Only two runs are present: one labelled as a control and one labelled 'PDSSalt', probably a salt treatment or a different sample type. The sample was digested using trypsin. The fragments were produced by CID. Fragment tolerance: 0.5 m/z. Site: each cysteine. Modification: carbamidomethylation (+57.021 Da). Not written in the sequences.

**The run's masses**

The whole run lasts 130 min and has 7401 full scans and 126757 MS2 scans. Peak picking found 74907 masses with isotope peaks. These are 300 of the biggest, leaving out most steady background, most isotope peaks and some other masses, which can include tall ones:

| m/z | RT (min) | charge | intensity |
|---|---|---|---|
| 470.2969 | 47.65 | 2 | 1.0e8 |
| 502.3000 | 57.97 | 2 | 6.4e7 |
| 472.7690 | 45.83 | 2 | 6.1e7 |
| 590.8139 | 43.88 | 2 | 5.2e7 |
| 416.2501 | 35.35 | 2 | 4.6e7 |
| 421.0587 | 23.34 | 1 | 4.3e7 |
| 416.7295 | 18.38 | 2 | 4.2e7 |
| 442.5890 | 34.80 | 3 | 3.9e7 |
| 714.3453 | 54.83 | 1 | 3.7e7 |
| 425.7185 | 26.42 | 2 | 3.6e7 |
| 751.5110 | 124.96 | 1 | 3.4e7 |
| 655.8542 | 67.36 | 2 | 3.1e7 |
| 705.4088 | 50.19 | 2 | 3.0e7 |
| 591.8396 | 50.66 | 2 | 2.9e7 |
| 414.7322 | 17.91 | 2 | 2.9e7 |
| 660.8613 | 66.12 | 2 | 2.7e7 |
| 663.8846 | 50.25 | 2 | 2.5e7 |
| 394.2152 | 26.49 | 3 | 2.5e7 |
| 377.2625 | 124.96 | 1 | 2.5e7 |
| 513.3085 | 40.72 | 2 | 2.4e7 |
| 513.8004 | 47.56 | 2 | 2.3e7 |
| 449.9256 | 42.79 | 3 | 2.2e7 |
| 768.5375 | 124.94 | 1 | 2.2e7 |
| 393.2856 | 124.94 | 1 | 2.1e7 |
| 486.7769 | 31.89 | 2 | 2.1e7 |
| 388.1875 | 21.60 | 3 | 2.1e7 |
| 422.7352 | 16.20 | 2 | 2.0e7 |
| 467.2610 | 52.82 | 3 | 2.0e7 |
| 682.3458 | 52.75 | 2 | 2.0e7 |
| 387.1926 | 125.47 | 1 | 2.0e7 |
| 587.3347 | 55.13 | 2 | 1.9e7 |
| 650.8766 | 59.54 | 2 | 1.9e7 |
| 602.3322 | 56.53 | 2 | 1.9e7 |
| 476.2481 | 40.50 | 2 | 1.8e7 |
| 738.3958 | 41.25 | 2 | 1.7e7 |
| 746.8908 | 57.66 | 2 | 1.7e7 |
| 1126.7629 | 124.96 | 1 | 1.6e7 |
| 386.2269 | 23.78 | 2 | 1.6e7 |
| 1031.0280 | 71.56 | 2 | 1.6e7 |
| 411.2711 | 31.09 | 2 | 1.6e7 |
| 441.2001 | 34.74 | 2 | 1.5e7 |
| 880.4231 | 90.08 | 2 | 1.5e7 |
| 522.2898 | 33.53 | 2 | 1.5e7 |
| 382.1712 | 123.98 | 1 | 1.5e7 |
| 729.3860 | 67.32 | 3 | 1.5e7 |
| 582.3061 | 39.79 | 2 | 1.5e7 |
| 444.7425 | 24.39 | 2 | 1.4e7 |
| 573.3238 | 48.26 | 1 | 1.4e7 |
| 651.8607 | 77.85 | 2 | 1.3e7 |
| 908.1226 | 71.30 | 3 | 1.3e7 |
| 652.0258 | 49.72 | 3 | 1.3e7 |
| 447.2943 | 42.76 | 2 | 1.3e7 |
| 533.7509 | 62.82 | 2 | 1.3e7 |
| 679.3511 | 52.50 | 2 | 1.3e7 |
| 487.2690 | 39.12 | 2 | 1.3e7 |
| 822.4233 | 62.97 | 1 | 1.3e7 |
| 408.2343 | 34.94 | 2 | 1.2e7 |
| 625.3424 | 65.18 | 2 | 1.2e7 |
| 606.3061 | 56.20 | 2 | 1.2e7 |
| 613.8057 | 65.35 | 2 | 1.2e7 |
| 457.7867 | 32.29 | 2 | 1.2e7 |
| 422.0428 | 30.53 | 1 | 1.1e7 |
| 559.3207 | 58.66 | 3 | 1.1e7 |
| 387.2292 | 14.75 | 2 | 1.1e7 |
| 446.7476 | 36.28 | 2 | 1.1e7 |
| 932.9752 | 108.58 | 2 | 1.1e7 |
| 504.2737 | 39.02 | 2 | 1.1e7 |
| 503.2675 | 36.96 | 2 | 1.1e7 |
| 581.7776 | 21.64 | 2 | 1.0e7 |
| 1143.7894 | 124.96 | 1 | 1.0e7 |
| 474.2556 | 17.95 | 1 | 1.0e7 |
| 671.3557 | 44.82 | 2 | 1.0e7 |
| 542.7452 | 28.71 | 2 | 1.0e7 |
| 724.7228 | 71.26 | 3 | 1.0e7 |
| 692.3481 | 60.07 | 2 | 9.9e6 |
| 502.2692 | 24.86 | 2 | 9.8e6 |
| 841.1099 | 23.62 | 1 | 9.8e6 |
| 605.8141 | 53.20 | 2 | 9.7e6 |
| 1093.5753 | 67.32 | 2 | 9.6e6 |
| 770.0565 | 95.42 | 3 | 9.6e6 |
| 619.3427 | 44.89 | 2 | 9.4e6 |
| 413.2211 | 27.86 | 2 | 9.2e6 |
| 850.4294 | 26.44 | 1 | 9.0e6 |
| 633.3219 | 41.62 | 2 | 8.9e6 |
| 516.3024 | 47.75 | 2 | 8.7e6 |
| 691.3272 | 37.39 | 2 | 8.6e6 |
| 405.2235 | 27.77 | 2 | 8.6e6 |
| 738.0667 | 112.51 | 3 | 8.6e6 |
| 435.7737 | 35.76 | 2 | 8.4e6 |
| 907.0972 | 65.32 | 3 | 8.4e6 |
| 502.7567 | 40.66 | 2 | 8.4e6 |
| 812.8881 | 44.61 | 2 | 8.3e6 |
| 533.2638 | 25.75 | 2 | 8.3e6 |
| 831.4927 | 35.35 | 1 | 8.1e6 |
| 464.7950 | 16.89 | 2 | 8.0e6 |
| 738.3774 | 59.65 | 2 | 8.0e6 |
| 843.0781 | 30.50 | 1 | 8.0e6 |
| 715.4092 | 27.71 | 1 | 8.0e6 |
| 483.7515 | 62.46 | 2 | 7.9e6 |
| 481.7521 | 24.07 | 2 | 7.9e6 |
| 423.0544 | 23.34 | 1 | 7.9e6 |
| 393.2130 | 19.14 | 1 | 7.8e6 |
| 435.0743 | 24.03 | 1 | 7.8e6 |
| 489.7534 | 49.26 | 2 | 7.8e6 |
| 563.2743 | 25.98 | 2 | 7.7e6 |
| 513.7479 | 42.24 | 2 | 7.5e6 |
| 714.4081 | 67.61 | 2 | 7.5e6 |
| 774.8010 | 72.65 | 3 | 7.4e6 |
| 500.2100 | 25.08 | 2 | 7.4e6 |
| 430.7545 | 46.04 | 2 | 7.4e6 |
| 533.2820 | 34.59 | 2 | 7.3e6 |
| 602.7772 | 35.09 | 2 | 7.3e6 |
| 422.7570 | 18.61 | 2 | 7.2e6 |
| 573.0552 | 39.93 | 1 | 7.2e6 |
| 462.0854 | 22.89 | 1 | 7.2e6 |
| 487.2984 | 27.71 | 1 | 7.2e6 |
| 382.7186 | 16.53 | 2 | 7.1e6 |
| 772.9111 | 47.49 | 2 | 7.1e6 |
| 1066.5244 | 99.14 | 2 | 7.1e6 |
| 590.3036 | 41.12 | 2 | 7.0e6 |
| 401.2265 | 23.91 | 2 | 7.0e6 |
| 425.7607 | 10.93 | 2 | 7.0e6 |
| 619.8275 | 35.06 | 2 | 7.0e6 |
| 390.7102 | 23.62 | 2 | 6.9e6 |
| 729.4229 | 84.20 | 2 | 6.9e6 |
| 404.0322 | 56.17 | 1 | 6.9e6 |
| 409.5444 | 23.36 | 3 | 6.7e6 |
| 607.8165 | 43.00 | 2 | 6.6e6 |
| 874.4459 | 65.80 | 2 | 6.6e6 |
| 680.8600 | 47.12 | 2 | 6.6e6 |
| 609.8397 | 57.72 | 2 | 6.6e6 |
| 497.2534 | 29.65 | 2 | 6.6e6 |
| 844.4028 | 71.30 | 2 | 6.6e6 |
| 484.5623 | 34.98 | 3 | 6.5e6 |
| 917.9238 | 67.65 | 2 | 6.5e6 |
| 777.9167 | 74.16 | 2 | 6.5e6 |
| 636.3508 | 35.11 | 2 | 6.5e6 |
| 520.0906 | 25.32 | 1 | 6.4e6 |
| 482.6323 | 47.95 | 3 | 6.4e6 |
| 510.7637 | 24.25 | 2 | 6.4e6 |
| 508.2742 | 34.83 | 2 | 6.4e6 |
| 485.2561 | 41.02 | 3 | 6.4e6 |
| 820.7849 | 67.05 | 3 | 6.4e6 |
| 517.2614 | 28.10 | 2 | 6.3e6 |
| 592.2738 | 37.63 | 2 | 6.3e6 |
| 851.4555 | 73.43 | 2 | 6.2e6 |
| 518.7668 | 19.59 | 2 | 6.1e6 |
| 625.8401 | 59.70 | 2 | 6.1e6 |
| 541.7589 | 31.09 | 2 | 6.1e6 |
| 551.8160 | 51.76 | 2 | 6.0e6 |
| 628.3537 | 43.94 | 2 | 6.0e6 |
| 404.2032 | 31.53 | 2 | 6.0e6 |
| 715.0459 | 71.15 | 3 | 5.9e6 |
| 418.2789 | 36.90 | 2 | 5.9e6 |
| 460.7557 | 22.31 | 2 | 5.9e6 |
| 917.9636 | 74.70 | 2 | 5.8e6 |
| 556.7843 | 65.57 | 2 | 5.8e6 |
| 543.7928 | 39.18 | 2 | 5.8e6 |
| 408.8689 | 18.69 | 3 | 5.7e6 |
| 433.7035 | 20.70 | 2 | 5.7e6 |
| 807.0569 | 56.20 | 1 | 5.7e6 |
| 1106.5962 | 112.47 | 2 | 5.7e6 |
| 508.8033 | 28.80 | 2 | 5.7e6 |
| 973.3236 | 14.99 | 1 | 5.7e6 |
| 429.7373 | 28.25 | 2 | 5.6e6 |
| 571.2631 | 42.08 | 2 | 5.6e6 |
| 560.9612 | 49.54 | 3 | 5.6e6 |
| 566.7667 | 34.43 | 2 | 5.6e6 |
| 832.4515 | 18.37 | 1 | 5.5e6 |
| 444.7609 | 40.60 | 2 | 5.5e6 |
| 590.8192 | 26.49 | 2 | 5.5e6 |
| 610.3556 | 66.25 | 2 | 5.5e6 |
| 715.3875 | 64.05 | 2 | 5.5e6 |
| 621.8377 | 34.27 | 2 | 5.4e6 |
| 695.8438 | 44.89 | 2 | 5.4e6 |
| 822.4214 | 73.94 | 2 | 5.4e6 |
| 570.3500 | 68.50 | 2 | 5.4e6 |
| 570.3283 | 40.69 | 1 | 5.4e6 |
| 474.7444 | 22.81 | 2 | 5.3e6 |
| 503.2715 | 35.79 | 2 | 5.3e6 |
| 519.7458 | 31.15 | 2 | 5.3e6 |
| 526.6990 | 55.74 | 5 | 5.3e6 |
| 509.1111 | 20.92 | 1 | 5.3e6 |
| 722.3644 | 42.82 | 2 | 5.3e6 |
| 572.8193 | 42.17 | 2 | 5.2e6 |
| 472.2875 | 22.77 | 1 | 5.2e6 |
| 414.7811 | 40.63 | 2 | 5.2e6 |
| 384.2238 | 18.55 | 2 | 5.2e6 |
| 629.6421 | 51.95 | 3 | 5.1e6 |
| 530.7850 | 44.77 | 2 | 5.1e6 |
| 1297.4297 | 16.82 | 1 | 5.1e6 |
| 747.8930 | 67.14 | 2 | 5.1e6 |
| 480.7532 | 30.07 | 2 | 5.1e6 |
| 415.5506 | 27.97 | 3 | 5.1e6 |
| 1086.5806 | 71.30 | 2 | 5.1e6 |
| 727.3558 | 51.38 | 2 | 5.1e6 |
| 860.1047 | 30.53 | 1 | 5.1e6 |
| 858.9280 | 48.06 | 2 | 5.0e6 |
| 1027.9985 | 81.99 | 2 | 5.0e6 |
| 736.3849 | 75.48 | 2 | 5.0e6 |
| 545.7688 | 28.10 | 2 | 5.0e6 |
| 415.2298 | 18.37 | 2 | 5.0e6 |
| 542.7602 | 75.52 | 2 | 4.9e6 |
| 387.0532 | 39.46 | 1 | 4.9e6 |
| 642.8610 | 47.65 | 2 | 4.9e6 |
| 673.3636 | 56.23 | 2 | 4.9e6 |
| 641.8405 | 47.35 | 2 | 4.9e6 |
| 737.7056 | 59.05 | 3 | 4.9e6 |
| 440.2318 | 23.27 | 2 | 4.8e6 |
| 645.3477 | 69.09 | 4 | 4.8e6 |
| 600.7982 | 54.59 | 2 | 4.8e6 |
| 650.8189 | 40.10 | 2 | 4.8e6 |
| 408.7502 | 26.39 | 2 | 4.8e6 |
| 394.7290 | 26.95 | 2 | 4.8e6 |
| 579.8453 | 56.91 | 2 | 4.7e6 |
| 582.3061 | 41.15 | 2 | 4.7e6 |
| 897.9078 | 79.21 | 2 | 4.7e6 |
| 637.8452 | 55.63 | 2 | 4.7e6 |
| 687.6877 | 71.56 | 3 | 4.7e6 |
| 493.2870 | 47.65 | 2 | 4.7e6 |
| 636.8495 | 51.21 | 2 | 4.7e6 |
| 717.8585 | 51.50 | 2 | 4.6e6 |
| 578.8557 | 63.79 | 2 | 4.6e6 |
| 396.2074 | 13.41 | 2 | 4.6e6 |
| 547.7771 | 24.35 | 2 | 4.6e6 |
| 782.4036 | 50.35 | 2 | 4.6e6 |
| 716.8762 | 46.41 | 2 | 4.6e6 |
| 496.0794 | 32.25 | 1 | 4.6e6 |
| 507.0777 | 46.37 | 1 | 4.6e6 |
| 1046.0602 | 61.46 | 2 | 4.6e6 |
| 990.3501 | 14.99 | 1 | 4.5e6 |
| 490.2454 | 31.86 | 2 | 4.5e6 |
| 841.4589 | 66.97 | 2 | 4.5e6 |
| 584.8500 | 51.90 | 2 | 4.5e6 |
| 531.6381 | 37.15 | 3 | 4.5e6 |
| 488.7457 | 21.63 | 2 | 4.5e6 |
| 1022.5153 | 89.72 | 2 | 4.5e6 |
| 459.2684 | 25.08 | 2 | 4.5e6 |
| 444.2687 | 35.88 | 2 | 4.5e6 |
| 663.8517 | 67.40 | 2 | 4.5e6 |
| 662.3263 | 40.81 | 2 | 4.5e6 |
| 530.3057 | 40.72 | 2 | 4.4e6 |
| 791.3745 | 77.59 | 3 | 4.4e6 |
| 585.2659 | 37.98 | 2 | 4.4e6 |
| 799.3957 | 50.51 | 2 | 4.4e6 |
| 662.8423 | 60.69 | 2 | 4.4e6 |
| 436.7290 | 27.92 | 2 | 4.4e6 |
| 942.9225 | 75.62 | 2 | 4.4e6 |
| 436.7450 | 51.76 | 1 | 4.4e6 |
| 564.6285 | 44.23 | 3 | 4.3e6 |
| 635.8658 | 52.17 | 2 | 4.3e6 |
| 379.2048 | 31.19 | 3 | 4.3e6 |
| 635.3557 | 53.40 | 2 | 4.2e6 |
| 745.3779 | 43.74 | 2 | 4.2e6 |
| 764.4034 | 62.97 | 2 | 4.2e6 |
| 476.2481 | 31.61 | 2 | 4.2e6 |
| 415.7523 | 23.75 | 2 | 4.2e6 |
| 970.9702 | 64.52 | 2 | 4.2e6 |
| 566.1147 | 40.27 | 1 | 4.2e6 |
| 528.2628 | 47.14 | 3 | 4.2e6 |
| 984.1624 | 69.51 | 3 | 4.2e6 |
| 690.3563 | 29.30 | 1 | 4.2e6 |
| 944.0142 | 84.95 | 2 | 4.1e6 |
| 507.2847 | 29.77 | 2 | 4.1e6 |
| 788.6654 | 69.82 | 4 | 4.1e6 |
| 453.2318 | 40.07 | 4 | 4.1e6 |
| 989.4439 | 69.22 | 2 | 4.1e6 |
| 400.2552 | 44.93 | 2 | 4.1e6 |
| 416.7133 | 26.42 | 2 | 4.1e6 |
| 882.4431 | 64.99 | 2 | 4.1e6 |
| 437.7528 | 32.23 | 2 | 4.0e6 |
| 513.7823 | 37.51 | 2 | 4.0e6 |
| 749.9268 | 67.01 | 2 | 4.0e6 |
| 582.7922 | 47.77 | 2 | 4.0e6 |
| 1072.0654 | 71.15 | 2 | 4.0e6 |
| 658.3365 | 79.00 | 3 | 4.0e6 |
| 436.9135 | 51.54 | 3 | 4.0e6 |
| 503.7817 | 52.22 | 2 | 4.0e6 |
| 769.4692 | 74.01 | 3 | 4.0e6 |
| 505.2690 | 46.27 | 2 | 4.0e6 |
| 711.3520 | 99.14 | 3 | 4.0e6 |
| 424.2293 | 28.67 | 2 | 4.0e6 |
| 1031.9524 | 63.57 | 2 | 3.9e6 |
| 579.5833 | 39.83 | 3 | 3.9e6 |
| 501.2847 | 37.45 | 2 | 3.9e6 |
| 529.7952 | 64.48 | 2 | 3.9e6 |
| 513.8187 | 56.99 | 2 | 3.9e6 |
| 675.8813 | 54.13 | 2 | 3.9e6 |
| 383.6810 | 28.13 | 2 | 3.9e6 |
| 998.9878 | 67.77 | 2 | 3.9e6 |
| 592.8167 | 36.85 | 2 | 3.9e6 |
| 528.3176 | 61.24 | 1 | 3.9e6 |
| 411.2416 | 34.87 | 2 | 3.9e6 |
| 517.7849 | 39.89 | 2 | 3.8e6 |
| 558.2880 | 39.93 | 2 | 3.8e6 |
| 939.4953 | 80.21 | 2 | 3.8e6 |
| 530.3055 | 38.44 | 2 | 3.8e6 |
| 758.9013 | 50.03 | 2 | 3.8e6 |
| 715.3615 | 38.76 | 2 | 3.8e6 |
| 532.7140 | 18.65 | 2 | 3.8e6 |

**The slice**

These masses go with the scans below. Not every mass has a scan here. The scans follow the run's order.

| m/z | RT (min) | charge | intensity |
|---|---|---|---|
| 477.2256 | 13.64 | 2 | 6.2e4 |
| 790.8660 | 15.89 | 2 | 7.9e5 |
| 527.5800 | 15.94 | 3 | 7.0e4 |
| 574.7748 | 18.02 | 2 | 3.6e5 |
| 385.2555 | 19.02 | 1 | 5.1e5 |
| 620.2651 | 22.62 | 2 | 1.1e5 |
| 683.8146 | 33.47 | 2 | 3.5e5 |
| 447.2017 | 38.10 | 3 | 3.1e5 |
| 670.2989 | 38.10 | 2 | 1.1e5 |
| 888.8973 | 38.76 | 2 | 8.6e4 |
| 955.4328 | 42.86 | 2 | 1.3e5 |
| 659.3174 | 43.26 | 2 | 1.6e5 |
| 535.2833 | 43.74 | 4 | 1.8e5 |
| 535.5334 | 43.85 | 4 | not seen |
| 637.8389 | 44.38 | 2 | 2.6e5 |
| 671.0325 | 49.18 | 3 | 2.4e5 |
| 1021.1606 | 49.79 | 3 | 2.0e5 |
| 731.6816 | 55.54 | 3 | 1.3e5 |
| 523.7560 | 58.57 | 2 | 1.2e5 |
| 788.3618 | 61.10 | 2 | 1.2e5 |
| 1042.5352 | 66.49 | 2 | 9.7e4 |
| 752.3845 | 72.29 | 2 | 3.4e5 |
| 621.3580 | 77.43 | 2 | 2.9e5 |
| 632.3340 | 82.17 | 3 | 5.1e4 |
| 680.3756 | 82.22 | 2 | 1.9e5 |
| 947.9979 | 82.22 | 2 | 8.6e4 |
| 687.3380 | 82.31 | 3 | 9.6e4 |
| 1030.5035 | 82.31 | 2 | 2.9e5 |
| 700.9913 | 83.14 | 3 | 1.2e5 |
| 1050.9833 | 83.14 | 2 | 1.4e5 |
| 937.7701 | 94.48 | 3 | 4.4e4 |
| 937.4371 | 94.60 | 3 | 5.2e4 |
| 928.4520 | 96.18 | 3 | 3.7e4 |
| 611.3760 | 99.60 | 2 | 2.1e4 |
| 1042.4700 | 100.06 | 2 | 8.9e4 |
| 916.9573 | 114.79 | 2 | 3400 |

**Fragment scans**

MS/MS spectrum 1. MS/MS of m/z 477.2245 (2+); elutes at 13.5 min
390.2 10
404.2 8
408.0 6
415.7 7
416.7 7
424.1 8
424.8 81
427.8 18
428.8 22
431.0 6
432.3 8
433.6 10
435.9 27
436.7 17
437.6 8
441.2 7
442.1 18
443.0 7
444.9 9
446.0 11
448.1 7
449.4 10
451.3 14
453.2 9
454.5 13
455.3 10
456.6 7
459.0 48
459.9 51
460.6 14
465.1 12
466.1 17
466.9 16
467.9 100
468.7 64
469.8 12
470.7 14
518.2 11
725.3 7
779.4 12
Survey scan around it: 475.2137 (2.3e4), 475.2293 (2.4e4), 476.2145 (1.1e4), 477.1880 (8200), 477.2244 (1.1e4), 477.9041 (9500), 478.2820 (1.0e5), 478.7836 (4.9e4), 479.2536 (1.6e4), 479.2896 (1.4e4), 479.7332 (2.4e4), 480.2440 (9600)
Leading candidate: SSNFNTQR (0.60)
Fragment ions:
y3	404.2
y4	518.2
y6++	390.2
y7++	433.6
y6 or b7	779.4
precursor-H2O++	467.9

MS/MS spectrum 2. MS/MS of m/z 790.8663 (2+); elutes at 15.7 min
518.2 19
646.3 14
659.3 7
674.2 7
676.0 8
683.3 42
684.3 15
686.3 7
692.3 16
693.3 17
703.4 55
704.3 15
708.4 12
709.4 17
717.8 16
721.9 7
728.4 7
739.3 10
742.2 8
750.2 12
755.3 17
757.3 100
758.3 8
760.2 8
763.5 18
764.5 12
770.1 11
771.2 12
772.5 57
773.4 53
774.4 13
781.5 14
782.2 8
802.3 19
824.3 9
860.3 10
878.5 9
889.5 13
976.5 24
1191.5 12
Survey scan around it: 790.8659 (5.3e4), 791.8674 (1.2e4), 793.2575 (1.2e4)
Leading candidate: SSSQSQSSVGGAGAAGSR (0.90)
Fragment ions:
y6	518.2
y8	646.3
y9	703.4
y10	802.3
y11	889.5
y12	976.5
b7	692.3
b9	878.5
y9-NH3	686.3
b7-H2O	674.2
b9-H2O	860.3
y14 or b14	1191.5
y9 isotope	704.3

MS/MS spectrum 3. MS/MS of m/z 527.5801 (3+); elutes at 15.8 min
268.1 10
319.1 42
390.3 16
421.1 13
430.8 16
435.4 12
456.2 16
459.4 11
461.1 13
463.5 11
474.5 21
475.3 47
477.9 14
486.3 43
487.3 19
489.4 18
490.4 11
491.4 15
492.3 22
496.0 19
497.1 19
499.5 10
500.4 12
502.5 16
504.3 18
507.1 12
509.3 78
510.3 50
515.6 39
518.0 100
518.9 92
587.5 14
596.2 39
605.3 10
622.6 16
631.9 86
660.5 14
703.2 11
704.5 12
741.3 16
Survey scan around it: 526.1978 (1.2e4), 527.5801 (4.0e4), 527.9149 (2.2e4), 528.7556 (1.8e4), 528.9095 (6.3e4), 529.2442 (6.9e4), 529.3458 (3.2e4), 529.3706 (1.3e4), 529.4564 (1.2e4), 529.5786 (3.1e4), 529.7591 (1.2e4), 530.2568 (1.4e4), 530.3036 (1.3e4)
Leading candidate: SSSQSQSSVGGAGAAGSR (0.90)
Fragment ions:
y3	319.1
y5	461.1
y6	518.0
y9	703.2
b6	605.3
b15++	631.9
y4 or b4	390.3
y14++ or b14++	596.2
y15++ or b16++	660.5

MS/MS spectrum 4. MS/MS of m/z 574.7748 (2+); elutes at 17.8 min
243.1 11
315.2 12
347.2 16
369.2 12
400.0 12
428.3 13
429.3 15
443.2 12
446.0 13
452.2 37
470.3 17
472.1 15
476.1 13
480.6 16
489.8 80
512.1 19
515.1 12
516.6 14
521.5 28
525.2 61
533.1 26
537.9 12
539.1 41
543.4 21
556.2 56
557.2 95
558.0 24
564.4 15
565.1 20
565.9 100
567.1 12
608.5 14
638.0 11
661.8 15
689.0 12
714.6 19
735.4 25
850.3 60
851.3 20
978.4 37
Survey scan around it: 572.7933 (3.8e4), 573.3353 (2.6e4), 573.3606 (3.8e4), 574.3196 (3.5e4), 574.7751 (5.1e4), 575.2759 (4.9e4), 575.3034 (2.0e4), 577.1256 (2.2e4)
Leading candidate: VAQDSDSEGLK (0.99)
Fragment ions:
y4	446.0
y5	533.1
y7	735.4
y8	850.3
y9	978.4
y9++	489.8
y10++	525.2
y2-NH3	243.1
y4-H2O	428.3
y4-NH3	429.3
precursor-H2O++	565.9
y8 isotope	851.3

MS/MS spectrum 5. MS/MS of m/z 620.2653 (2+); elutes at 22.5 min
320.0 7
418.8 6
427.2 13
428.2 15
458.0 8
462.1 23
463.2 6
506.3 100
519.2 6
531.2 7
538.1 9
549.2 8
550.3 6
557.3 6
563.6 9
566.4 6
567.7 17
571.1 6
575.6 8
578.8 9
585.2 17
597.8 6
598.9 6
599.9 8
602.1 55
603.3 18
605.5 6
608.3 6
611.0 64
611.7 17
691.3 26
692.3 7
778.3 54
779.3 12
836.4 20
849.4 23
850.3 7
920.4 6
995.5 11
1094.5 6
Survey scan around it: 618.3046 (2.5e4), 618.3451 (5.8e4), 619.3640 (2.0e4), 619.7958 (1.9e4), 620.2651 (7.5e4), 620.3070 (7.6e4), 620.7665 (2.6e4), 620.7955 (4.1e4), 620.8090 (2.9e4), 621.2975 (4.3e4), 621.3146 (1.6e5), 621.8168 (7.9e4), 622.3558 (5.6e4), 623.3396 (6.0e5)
Leading candidate: FGDAASGDDASAR (0.99)
Fragment ions:
y5	519.2
y7	691.3
y8	778.3
y9	849.4
y10	920.4
b3	320.0
b5	462.1
b6	549.2
b9	836.4
b6-H2O	531.2
precursor-H2O++	611.0
b5 isotope	463.2
y7 isotope	692.3
y8 isotope	779.3
y9 isotope	850.3

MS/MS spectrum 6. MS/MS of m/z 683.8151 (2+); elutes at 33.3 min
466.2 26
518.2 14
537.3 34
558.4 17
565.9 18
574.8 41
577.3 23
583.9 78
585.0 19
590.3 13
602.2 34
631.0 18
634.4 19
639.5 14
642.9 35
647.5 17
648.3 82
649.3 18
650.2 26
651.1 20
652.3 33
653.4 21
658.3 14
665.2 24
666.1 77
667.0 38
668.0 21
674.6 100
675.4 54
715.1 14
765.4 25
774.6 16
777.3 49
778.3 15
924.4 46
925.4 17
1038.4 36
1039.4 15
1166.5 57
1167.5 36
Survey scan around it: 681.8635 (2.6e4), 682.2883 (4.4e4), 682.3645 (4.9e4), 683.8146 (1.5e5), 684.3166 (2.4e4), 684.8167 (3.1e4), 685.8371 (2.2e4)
Leading candidate: TVGANFEATDGER (0.99)
Fragment ions:
y5	577.3
y6	648.3
y7	777.3
y8	924.4
y9	1038.4
y11	1166.5
y11++	583.9
b6	590.3
precursor-H2O++	674.6
y6 isotope	649.3
y7 isotope	778.3
y8 isotope	925.4
y9 isotope	1039.4
y11 isotope	1167.5

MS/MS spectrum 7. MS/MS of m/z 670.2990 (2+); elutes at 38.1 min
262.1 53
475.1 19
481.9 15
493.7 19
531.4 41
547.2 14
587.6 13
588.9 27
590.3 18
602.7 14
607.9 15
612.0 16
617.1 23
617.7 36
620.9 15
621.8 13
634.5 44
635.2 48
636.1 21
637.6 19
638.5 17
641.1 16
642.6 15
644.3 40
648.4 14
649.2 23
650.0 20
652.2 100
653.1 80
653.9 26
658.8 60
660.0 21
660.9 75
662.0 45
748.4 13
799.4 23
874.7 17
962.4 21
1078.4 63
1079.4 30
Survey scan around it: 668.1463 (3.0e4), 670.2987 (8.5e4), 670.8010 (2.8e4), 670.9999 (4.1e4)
Leading candidate: YDVYHDLGDSR (0.99)
Fragment ions:
y2	262.1
y5	547.2
y7	799.4
y8	962.4
y8++	481.9
y9++	531.4
y10++	588.9
b9	1078.4
precursor-H2O++	660.9
b9 isotope	1079.4

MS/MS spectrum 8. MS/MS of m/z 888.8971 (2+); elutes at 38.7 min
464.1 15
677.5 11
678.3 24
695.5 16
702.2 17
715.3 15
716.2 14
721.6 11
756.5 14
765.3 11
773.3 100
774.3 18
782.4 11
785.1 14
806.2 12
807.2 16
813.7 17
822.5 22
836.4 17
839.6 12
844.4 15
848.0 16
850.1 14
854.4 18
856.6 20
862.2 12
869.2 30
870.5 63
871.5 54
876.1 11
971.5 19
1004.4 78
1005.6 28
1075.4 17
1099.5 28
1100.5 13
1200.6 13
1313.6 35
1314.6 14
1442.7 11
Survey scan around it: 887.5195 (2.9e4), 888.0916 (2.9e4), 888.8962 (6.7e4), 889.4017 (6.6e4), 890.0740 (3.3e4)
Leading candidate: DVSRDEAPTGATIESGGD (0.99)
Fragment ions:
y5	464.1
y7	678.3
y9	806.2
y11	1004.4
y12	1075.4
b6	702.2
b7	773.3
b8	870.5
b9	971.5
b11	1099.5
b12	1200.6
b13	1313.6
b14	1442.7
b15++	765.3
b17++ or y17-H2O++	822.5
b7 isotope	774.3
y11 isotope	1005.6
b11 isotope	1100.5
b13 isotope	1314.6

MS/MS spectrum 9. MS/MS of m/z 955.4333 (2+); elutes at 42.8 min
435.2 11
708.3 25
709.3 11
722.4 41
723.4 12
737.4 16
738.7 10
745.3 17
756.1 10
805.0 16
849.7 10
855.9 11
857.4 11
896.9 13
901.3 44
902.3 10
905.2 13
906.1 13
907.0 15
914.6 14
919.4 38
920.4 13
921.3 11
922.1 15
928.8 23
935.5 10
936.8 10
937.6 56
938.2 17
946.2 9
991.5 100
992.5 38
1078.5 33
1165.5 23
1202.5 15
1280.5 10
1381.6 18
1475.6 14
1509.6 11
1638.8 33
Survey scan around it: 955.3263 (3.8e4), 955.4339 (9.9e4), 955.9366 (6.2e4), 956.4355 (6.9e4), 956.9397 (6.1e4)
Leading candidate: VSDVQTDSSPGECIYPR (0.99)
Fragment ions:
y3	435.2
y5	708.3
y8	991.5
y9	1078.5
y10	1165.5
y11	1280.5
y12	1381.6
y13	1509.6
y14++	805.0
y16++	906.1
b7	745.3
b9	919.4
b12	1202.5
b14	1475.6
b15	1638.8
y16-H2O++	896.9
precursor-H2O++	946.2
y5 isotope	709.3
b9 isotope	920.4
y8 isotope	992.5

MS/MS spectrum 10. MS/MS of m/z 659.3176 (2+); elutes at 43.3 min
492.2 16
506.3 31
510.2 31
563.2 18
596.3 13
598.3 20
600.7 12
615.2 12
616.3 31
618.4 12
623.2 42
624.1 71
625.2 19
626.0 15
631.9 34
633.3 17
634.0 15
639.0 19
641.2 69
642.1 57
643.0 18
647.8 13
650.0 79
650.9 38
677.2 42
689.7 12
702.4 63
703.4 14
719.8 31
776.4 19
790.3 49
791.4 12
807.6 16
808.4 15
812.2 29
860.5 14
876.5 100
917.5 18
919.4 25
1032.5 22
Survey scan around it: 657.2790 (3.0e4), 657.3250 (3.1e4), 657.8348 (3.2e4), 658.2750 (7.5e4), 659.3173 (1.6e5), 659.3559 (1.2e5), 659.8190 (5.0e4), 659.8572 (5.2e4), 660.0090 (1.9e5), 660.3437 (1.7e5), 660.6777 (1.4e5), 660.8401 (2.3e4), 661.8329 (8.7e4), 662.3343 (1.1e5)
Leading candidate: EGVLELNASDDR (0.99)
Fragment ions:
y4	492.2
y5	563.2
y6	677.2
y7	790.3
y8	919.4
y9	1032.5
b6	641.2
b5-H2O	510.2
precursor-H2O++	650.0
y7 isotope	791.4

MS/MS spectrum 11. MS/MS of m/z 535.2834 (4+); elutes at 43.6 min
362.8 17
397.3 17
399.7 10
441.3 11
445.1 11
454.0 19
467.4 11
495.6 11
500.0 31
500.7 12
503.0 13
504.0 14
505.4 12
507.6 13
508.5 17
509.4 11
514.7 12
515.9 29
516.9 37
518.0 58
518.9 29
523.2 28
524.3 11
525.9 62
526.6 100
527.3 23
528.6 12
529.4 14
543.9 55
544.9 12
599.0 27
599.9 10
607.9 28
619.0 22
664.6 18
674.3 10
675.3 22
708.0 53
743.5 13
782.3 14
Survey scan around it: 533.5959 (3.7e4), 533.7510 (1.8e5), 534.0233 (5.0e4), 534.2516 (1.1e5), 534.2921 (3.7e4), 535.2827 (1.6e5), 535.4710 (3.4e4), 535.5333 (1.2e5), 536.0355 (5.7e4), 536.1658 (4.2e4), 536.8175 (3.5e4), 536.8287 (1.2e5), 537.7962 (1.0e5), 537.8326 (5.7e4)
Leading candidate: QGRPTLASIQPGGTVSFEHR (0.90)
Fragment ions:
y3	441.3
y5	675.3
y10++	543.9
y11++	607.9
y12++	664.6
y13++	708.0
y14++	743.5
b10++	526.6
b10-H2O++	518.0
b7++ or y10+++	362.8

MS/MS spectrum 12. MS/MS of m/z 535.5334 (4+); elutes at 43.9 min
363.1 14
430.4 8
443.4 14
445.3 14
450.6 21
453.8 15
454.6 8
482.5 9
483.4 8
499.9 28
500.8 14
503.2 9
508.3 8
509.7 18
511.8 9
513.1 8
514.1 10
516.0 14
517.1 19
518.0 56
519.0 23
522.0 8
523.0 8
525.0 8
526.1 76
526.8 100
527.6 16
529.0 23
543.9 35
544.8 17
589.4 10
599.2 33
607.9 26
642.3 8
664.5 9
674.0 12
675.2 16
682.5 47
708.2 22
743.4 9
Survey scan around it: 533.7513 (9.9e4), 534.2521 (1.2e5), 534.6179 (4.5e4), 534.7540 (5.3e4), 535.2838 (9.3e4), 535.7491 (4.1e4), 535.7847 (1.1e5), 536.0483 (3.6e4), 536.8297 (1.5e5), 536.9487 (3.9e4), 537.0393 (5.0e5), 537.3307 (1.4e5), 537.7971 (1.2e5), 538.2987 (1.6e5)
Leading candidate: QGRPTLASIQPGGTVSFEHR picked at isotope +1 (0.90)
Fragment ions:
y5	675.2
y10++	543.9
y11++	607.9
y12++	664.5
y14++	743.4
b10++	526.8
b10-H2O++	518.0

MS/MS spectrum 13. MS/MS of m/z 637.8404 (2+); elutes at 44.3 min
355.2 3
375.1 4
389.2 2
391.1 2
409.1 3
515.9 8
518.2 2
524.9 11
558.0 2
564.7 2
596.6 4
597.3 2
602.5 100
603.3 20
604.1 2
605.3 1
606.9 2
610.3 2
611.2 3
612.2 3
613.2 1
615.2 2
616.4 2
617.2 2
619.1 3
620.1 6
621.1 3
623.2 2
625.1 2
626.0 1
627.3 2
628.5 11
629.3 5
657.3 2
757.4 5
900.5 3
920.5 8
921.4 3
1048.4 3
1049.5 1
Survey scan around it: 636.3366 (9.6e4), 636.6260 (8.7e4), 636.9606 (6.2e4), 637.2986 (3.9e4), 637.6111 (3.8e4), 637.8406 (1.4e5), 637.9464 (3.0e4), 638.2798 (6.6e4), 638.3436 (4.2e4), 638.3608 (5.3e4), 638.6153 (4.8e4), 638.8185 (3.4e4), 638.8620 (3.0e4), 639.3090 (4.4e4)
Leading candidate: LLQYDPAVAER (0.90)
Fragment ions:
y3	375.1
y7	757.4
y8	920.5
y9	1048.4
y9++	524.9
b3	355.2
b8	900.5
b5-NH3	616.4
precursor-H2O++	628.5
y8 isotope	921.4
y9 isotope	1049.5

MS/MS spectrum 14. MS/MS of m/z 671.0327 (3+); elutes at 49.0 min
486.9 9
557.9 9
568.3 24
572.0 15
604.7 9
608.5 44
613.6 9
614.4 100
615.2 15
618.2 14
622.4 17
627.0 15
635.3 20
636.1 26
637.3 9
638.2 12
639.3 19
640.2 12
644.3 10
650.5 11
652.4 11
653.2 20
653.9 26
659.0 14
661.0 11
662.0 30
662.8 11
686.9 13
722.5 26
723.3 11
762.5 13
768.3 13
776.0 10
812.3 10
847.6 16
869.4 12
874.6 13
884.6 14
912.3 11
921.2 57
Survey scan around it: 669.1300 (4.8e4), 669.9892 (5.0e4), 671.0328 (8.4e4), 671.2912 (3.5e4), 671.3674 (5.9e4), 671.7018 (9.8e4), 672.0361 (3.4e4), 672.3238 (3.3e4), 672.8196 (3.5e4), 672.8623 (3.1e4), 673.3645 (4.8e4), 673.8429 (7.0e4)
Leading candidate: GTSAAVVVLAMAASFLAVSVF (0.55)
Fragment ions:
y6	635.3
b13++	572.0
b7-H2O	568.3
y8 or b10	869.4

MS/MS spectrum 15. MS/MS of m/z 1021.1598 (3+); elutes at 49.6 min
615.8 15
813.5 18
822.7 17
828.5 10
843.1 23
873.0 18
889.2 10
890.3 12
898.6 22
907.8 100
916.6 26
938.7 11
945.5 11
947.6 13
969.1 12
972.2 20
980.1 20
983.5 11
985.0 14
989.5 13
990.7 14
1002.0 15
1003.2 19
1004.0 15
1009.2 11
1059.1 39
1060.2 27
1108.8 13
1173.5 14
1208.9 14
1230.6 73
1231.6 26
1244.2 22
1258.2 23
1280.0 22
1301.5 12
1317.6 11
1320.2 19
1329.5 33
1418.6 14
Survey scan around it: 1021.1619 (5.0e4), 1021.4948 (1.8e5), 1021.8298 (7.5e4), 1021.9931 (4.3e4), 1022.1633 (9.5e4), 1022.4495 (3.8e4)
Leading candidate: SATSTVAEVVPQKDTETSPADETAAAVEEK (0.90)
Fragment ions:
y9	947.6
y12	1230.6
y12++	615.8
y13	1317.6
y14	1418.6
y20++	1059.1
y21++	1108.8
y24++	1258.2
b10	945.5
b16++	822.7
b17++	873.0
b18++	916.6
b23++	1173.5
b24++	1208.9
b25++	1244.2
b26++	1280.0
b27++	1329.5
b9-H2O	828.5
b16-H2O++	813.5
b27-H2O++	1320.2
b18-H2O++ or b18-NH3++	907.8
y12 isotope	1231.6

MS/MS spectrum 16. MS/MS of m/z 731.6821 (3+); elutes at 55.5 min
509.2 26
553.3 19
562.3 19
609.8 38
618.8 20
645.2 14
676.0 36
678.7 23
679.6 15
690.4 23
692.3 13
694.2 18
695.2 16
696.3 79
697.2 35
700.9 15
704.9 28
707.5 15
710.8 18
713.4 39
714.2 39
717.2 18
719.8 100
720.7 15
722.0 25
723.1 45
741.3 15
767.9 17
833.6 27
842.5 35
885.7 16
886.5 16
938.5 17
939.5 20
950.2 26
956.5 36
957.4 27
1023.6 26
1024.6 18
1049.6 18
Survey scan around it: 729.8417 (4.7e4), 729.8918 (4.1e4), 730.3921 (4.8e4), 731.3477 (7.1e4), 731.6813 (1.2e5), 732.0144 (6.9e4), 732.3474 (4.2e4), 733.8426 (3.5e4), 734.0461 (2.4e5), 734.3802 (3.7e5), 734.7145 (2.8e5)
Leading candidate: AVDHQQVEESLNTTMSQFK picked at isotope +1 (0.99)
Fragment ions:
y4	509.2
y6	741.3
y8	956.5
b10++	562.3
b11++	618.8
b12++	676.0
b17++	950.2
b18++	1023.6
y8-H2O	938.5
y8-NH3	939.5
b11-H2O++	609.8
b15-H2O++	833.6
y7 or b15++	842.5
y15++ or b16++	885.7
y8 isotope	957.4

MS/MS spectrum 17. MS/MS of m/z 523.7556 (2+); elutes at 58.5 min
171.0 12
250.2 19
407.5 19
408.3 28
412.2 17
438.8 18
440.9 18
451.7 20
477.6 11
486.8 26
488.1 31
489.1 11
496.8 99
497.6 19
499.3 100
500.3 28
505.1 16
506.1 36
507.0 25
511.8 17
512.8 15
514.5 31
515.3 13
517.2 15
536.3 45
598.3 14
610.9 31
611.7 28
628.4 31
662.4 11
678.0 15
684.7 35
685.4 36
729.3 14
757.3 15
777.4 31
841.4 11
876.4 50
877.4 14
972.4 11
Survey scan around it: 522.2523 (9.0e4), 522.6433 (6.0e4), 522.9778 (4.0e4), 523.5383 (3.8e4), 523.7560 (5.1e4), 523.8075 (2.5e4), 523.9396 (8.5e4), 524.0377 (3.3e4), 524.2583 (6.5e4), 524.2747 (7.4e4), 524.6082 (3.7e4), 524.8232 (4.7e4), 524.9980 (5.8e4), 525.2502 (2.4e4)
Leading candidate: VAVDDWWR (0.75)
Fragment ions:
y4	662.4
y5	777.4
y6	876.4
y6++	438.8
b2	171.0
precursor-H2O++	514.5
y6 isotope	877.4

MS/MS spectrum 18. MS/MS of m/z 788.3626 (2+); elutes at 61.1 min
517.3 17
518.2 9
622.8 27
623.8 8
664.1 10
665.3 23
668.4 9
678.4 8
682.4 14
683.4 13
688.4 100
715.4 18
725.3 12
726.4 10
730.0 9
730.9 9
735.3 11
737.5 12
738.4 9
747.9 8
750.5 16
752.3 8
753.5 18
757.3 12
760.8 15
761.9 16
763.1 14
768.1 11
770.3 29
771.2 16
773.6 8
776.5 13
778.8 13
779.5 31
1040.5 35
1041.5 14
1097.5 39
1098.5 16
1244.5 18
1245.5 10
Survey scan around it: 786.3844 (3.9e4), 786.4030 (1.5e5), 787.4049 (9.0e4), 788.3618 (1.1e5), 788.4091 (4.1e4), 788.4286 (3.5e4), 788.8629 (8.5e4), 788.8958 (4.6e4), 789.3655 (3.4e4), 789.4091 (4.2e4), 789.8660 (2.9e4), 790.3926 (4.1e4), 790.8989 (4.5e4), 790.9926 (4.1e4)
Leading candidate: SIMFGPDICGYSTK (0.90)
Fragment ions:
y6	715.4
y9	1040.5
y10	1097.5
y11	1244.5
y11++	622.8
y12++	688.4
precursor-H2O++	779.5
y9 isotope	1041.5
y10 isotope	1098.5
y11 isotope	1245.5

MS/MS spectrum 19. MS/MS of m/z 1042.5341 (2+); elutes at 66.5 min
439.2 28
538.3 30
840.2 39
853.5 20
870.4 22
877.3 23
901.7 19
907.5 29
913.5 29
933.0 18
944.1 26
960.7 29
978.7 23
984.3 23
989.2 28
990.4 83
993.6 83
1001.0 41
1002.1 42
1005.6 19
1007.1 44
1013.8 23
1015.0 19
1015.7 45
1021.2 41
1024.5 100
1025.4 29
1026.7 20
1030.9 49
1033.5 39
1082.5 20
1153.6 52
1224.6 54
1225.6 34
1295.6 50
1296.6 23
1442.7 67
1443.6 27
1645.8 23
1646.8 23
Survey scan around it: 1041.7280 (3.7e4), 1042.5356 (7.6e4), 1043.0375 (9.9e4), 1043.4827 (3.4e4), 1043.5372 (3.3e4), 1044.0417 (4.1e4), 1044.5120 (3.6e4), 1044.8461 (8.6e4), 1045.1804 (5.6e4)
Leading candidate: LLATSGVFAADNATDVVTYR (0.90)
Fragment ions:
y3	439.2
y4	538.3
y7	853.5
y10	1153.6
y11	1224.6
y12	1295.6
y13	1442.7
b17	1645.8
y8-NH3	907.5
b10-H2O	913.5
precursor-H2O++	1033.5
y11 isotope	1225.6
y12 isotope	1296.6
y13 isotope	1443.6
b17 isotope	1646.8

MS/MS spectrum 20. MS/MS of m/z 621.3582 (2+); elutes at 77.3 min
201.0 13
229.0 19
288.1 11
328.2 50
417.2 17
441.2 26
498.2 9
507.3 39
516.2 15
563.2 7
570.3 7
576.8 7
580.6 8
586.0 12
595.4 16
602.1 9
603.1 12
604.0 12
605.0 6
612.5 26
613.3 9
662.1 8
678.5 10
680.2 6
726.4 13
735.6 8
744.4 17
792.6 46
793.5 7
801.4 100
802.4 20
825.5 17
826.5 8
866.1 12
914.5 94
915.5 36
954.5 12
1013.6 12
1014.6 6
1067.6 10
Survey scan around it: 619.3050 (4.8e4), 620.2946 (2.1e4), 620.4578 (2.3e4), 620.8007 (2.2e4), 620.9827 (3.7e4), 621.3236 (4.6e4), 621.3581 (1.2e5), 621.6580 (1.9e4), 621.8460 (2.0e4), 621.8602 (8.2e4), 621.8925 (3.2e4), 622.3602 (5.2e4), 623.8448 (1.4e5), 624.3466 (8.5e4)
Leading candidate: DLVIGDIVELR (0.99)
Fragment ions:
y2	288.1
y3	417.2
y4	516.2
y6	744.4
y7	801.4
y8	914.5
y9	1013.6
y9++	507.3
b2	229.0
b3	328.2
b4	441.2
b5	498.2
b6	613.3
b7	726.4
b8	825.5
b9	954.5
b10	1067.6
a2	201.0
precursor-H2O++	612.5
y7 isotope	802.4
b8 isotope	826.5
y8 isotope	915.5
y9 isotope	1014.6

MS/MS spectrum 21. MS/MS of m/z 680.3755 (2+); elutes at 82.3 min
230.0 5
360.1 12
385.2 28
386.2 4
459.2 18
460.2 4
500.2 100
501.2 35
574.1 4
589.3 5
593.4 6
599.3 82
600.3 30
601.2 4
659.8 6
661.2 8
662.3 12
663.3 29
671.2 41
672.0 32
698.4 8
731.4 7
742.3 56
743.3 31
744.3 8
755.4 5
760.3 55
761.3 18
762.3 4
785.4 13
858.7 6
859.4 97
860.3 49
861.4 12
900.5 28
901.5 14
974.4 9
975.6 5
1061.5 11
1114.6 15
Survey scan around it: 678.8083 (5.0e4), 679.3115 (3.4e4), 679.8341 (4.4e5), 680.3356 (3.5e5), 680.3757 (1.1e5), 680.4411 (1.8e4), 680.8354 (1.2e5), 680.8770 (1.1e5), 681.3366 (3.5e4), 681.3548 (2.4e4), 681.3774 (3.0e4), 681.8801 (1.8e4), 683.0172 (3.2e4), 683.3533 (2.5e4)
Leading candidate: QGISGWMNLLLK (0.90)
Fragment ions:
y6	731.4
y7++	459.2
y8	974.4
y9	1061.5
b7	760.3
y7-NH3	900.5
b7-H2O	742.3
precursor-H2O++	671.2
b7-H2O isotope	743.3
b7 isotope	761.3
y7-NH3 isotope	901.5
y8 isotope	975.6

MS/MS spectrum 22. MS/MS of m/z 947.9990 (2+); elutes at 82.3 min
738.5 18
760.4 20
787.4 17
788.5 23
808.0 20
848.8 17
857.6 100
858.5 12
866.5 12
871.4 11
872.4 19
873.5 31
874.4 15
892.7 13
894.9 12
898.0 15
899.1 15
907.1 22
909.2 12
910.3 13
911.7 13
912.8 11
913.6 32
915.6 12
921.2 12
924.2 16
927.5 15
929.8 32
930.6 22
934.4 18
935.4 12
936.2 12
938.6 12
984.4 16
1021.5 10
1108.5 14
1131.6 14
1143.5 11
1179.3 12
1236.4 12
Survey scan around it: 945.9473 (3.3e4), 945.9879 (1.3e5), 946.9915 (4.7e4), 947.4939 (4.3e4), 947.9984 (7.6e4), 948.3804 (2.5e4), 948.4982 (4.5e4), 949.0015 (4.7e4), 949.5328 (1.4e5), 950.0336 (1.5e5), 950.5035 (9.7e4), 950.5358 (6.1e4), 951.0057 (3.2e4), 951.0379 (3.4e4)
Leading candidate: VTPTFLQSSGLNLQQVY (0.90)
Fragment ions:
y8	934.4
y9	1021.5
y10	1108.5
b7	787.4
b11	1131.6
y8 isotope	935.4

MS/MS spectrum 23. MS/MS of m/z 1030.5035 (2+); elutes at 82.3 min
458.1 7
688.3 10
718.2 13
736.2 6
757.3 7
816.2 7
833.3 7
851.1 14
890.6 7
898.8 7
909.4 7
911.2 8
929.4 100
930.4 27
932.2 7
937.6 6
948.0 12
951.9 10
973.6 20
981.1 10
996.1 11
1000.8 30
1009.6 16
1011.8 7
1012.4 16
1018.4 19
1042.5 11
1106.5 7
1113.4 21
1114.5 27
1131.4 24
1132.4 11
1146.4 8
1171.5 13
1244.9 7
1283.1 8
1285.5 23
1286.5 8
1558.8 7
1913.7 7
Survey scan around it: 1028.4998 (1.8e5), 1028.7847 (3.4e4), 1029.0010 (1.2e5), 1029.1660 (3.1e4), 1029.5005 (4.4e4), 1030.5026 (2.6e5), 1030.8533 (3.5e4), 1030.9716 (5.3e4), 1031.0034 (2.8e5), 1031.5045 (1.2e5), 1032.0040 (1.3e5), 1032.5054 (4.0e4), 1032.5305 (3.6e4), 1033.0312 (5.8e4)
Leading candidate: DLMAASWNELPGSLVEEAK (0.99)
Fragment ions:
y6	688.3
y9	929.4
y10	1042.5
y11	1171.5
y13++	736.2
y14	1558.8
y16++	851.1
b9	1018.4
b10	1131.4
b18	1913.7
y4-H2O	458.1
b10-H2O	1113.4
b10-NH3	1114.5
b12 or y12	1285.5
y9 isotope	930.4
b10 isotope	1132.4

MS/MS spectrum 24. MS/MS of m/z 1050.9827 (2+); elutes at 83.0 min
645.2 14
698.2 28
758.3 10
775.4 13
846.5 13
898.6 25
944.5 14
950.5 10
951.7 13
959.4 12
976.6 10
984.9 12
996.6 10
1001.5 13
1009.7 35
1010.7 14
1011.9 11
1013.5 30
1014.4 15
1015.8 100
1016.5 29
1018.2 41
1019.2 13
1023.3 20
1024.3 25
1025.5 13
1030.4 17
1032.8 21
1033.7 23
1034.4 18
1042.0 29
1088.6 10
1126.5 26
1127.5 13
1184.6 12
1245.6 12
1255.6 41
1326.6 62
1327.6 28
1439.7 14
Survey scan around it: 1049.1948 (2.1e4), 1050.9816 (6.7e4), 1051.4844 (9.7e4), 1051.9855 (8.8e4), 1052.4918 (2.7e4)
Leading candidate: QAFDEAIAELDSLGEDSYK (0.90)
Fragment ions:
y6	698.2
y9	1013.5
y10	1126.5
y11	1255.6
y12	1326.6
y13	1439.7
y17++	951.7
b7	775.4
b8	846.5
b10	1088.6
b6-NH3	645.2
b7-NH3	758.3
precursor-H2O++	1042.0
y9 isotope	1014.4
y10 isotope	1127.5
y12 isotope	1327.6

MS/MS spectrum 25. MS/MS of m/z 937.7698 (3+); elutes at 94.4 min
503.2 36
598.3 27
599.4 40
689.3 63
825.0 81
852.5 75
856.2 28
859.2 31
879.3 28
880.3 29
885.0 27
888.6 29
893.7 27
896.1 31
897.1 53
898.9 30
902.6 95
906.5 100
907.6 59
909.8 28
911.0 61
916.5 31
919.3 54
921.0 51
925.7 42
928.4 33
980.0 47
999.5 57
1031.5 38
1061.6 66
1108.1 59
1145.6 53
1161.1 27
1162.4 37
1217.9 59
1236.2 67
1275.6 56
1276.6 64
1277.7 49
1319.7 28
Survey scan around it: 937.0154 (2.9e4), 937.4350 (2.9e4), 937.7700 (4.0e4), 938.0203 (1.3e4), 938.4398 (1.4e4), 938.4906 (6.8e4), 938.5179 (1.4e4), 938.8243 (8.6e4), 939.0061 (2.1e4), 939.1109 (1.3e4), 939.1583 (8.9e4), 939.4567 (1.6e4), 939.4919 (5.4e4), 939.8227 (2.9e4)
Leading candidate: SPDALNSFINEMSNQYFYSVDIQK picked at isotope +1 (0.90)
Fragment ions:
y4	503.2
y6	689.3
y7	852.5
y8	999.5
y9	1162.4
b6	598.3
b12	1319.7
b15++	825.0
b16++	906.5
b17++	980.0
b18++	1061.6

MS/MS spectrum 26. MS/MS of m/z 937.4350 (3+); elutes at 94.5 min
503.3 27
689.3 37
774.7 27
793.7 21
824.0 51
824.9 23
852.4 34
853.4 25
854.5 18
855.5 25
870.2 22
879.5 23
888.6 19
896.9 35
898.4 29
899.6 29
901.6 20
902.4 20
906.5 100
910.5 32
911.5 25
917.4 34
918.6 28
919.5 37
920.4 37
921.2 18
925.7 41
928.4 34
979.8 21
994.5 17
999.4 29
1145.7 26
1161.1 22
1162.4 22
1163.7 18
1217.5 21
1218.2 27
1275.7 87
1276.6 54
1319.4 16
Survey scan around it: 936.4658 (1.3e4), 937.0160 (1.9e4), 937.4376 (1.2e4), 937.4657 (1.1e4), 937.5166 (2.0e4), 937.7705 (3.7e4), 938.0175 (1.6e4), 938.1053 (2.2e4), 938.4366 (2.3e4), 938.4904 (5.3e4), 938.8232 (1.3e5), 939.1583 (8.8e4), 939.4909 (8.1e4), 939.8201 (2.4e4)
Leading candidate: SPDALNSFINEMSNQYFYSVDIQK (0.90)
Fragment ions:
y4	503.3
y6	689.3
y7	852.4
y8	999.4
y9	1162.4
b12	1319.4
b16++	906.5
b17++	979.8
b20-H2O++	1145.7

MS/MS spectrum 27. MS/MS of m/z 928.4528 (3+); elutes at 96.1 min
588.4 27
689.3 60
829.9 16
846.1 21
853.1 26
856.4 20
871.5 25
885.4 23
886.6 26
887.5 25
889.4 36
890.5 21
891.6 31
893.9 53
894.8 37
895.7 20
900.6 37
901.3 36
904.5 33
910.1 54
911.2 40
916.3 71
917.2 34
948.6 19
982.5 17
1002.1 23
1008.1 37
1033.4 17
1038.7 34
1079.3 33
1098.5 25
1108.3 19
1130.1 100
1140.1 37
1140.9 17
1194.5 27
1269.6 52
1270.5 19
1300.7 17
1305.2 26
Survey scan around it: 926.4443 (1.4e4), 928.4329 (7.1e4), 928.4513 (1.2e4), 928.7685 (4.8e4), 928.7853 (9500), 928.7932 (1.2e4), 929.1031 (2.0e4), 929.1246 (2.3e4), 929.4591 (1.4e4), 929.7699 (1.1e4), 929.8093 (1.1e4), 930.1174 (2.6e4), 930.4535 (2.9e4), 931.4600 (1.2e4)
Leading candidate: unidentified

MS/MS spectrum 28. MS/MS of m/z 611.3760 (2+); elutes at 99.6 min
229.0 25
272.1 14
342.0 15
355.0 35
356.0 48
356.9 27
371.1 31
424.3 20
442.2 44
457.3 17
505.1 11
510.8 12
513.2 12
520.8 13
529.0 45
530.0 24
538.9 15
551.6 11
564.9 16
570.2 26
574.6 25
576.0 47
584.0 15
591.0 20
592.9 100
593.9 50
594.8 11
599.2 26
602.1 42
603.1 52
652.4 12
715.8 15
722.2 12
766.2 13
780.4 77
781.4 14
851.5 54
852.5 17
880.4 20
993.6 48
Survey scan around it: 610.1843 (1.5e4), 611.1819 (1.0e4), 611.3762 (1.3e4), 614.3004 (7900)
Leading candidate: SALVAPLLDLPL (0.99)
Fragment ions:
y2	229.0
y3	342.0
y4	457.3
y5	570.2
y7	780.4
y8	851.5
b3	272.1
b4	371.1
b5	442.2
b7	652.4
b9	880.4
b10	993.6
b5-H2O	424.3
precursor-H2O++	602.1
y7 isotope	781.4
y8 isotope	852.5

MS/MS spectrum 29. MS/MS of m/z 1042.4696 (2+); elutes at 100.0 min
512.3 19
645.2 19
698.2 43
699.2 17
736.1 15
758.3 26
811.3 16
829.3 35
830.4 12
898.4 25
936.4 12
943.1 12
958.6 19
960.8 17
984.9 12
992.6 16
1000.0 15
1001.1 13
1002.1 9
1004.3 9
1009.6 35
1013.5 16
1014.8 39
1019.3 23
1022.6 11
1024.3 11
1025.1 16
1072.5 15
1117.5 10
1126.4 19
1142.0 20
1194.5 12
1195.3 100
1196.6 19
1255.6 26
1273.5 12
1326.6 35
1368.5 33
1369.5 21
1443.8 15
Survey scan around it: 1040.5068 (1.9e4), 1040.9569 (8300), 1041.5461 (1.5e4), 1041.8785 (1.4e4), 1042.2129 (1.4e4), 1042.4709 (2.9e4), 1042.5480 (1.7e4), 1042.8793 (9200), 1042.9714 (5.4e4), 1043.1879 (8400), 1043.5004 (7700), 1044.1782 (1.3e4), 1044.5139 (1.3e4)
Against scan 24, the neutral mass is about 17.03 Da lighter. Shared peaks include scan 24's y6, y9, y10, y11 and y12. Shifted by that mass: that scan's b7 to 758.3, b8 to 829.3.
Leading candidate: [Gln->pyro-Glu]-QAFDEAIAELDSLGEDSYK (0.99)
Fragment ions:
y4	512.3
y6	698.2
y8	898.4
y9	1013.5
y10	1126.4
y11	1255.6
y12	1326.6
b6	645.2
b7	758.3
b8	829.3
b12	1273.5
b14	1443.8
y7 or b8-H2O	811.3
y6 isotope	699.2
b8 isotope	830.4

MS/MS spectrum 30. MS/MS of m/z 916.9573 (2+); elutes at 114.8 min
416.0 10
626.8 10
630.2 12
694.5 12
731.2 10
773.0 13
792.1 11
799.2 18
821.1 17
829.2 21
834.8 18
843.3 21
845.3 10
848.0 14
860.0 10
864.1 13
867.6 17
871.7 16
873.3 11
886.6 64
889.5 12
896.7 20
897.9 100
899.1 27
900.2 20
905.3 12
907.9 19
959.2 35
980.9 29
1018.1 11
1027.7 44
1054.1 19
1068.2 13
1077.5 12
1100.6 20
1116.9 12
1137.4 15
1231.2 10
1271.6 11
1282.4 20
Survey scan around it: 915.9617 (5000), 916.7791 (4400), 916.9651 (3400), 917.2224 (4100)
Leading candidate: unknown

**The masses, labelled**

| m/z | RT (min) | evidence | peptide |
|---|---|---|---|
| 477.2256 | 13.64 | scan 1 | SSNFNTQR (uncertain) |
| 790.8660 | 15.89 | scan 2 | SSSQSQSSVGGAGAAGSR |
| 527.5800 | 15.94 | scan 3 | SSSQSQSSVGGAGAAGSR |
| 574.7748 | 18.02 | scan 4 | VAQDSDSEGLK |
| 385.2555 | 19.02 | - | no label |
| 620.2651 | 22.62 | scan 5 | FGDAASGDDASAR |
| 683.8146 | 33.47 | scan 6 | TVGANFEATDGER |
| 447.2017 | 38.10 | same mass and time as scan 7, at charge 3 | YDVYHDLGDSR |
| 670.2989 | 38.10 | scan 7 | YDVYHDLGDSR |
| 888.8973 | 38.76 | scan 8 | DVSRDEAPTGATIESGGD |
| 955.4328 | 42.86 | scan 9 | VSDVQTDSSPGECIYPR |
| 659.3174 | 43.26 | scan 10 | EGVLELNASDDR |
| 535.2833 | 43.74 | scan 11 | QGRPTLASIQPGGTVSFEHR |
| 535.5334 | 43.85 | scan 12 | QGRPTLASIQPGGTVSFEHR picked at isotope +1 |
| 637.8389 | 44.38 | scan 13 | LLQYDPAVAER |
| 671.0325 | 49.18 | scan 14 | GTSAAVVVLAMAASFLAVSVF (uncertain) |
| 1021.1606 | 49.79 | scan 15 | SATSTVAEVVPQKDTETSPADETAAAVEEK |
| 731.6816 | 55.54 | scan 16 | AVDHQQVEESLNTTMSQFK picked at isotope +1 |
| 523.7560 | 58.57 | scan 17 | VAVDDWWR (uncertain) |
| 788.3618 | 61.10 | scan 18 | SIMFGPDICGYSTK |
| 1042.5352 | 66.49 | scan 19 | LLATSGVFAADNATDVVTYR |
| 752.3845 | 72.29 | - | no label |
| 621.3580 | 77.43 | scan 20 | DLVIGDIVELR |
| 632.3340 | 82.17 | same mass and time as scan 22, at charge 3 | VTPTFLQSSGLNLQQVY |
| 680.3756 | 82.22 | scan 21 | QGISGWMNLLLK |
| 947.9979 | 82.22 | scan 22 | VTPTFLQSSGLNLQQVY |
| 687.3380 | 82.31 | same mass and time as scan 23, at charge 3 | DLMAASWNELPGSLVEEAK |
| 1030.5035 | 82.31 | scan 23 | DLMAASWNELPGSLVEEAK |
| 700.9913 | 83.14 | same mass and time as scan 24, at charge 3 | QAFDEAIAELDSLGEDSYK |
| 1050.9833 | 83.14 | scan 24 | QAFDEAIAELDSLGEDSYK |
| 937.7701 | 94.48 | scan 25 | SPDALNSFINEMSNQYFYSVDIQK picked at isotope +1 |
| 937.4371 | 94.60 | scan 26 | SPDALNSFINEMSNQYFYSVDIQK |
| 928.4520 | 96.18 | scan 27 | no label |
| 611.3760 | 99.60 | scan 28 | SALVAPLLDLPL |
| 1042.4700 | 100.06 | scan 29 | [Gln->pyro-Glu]-QAFDEAIAELDSLGEDSYK |
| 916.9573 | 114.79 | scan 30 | no label |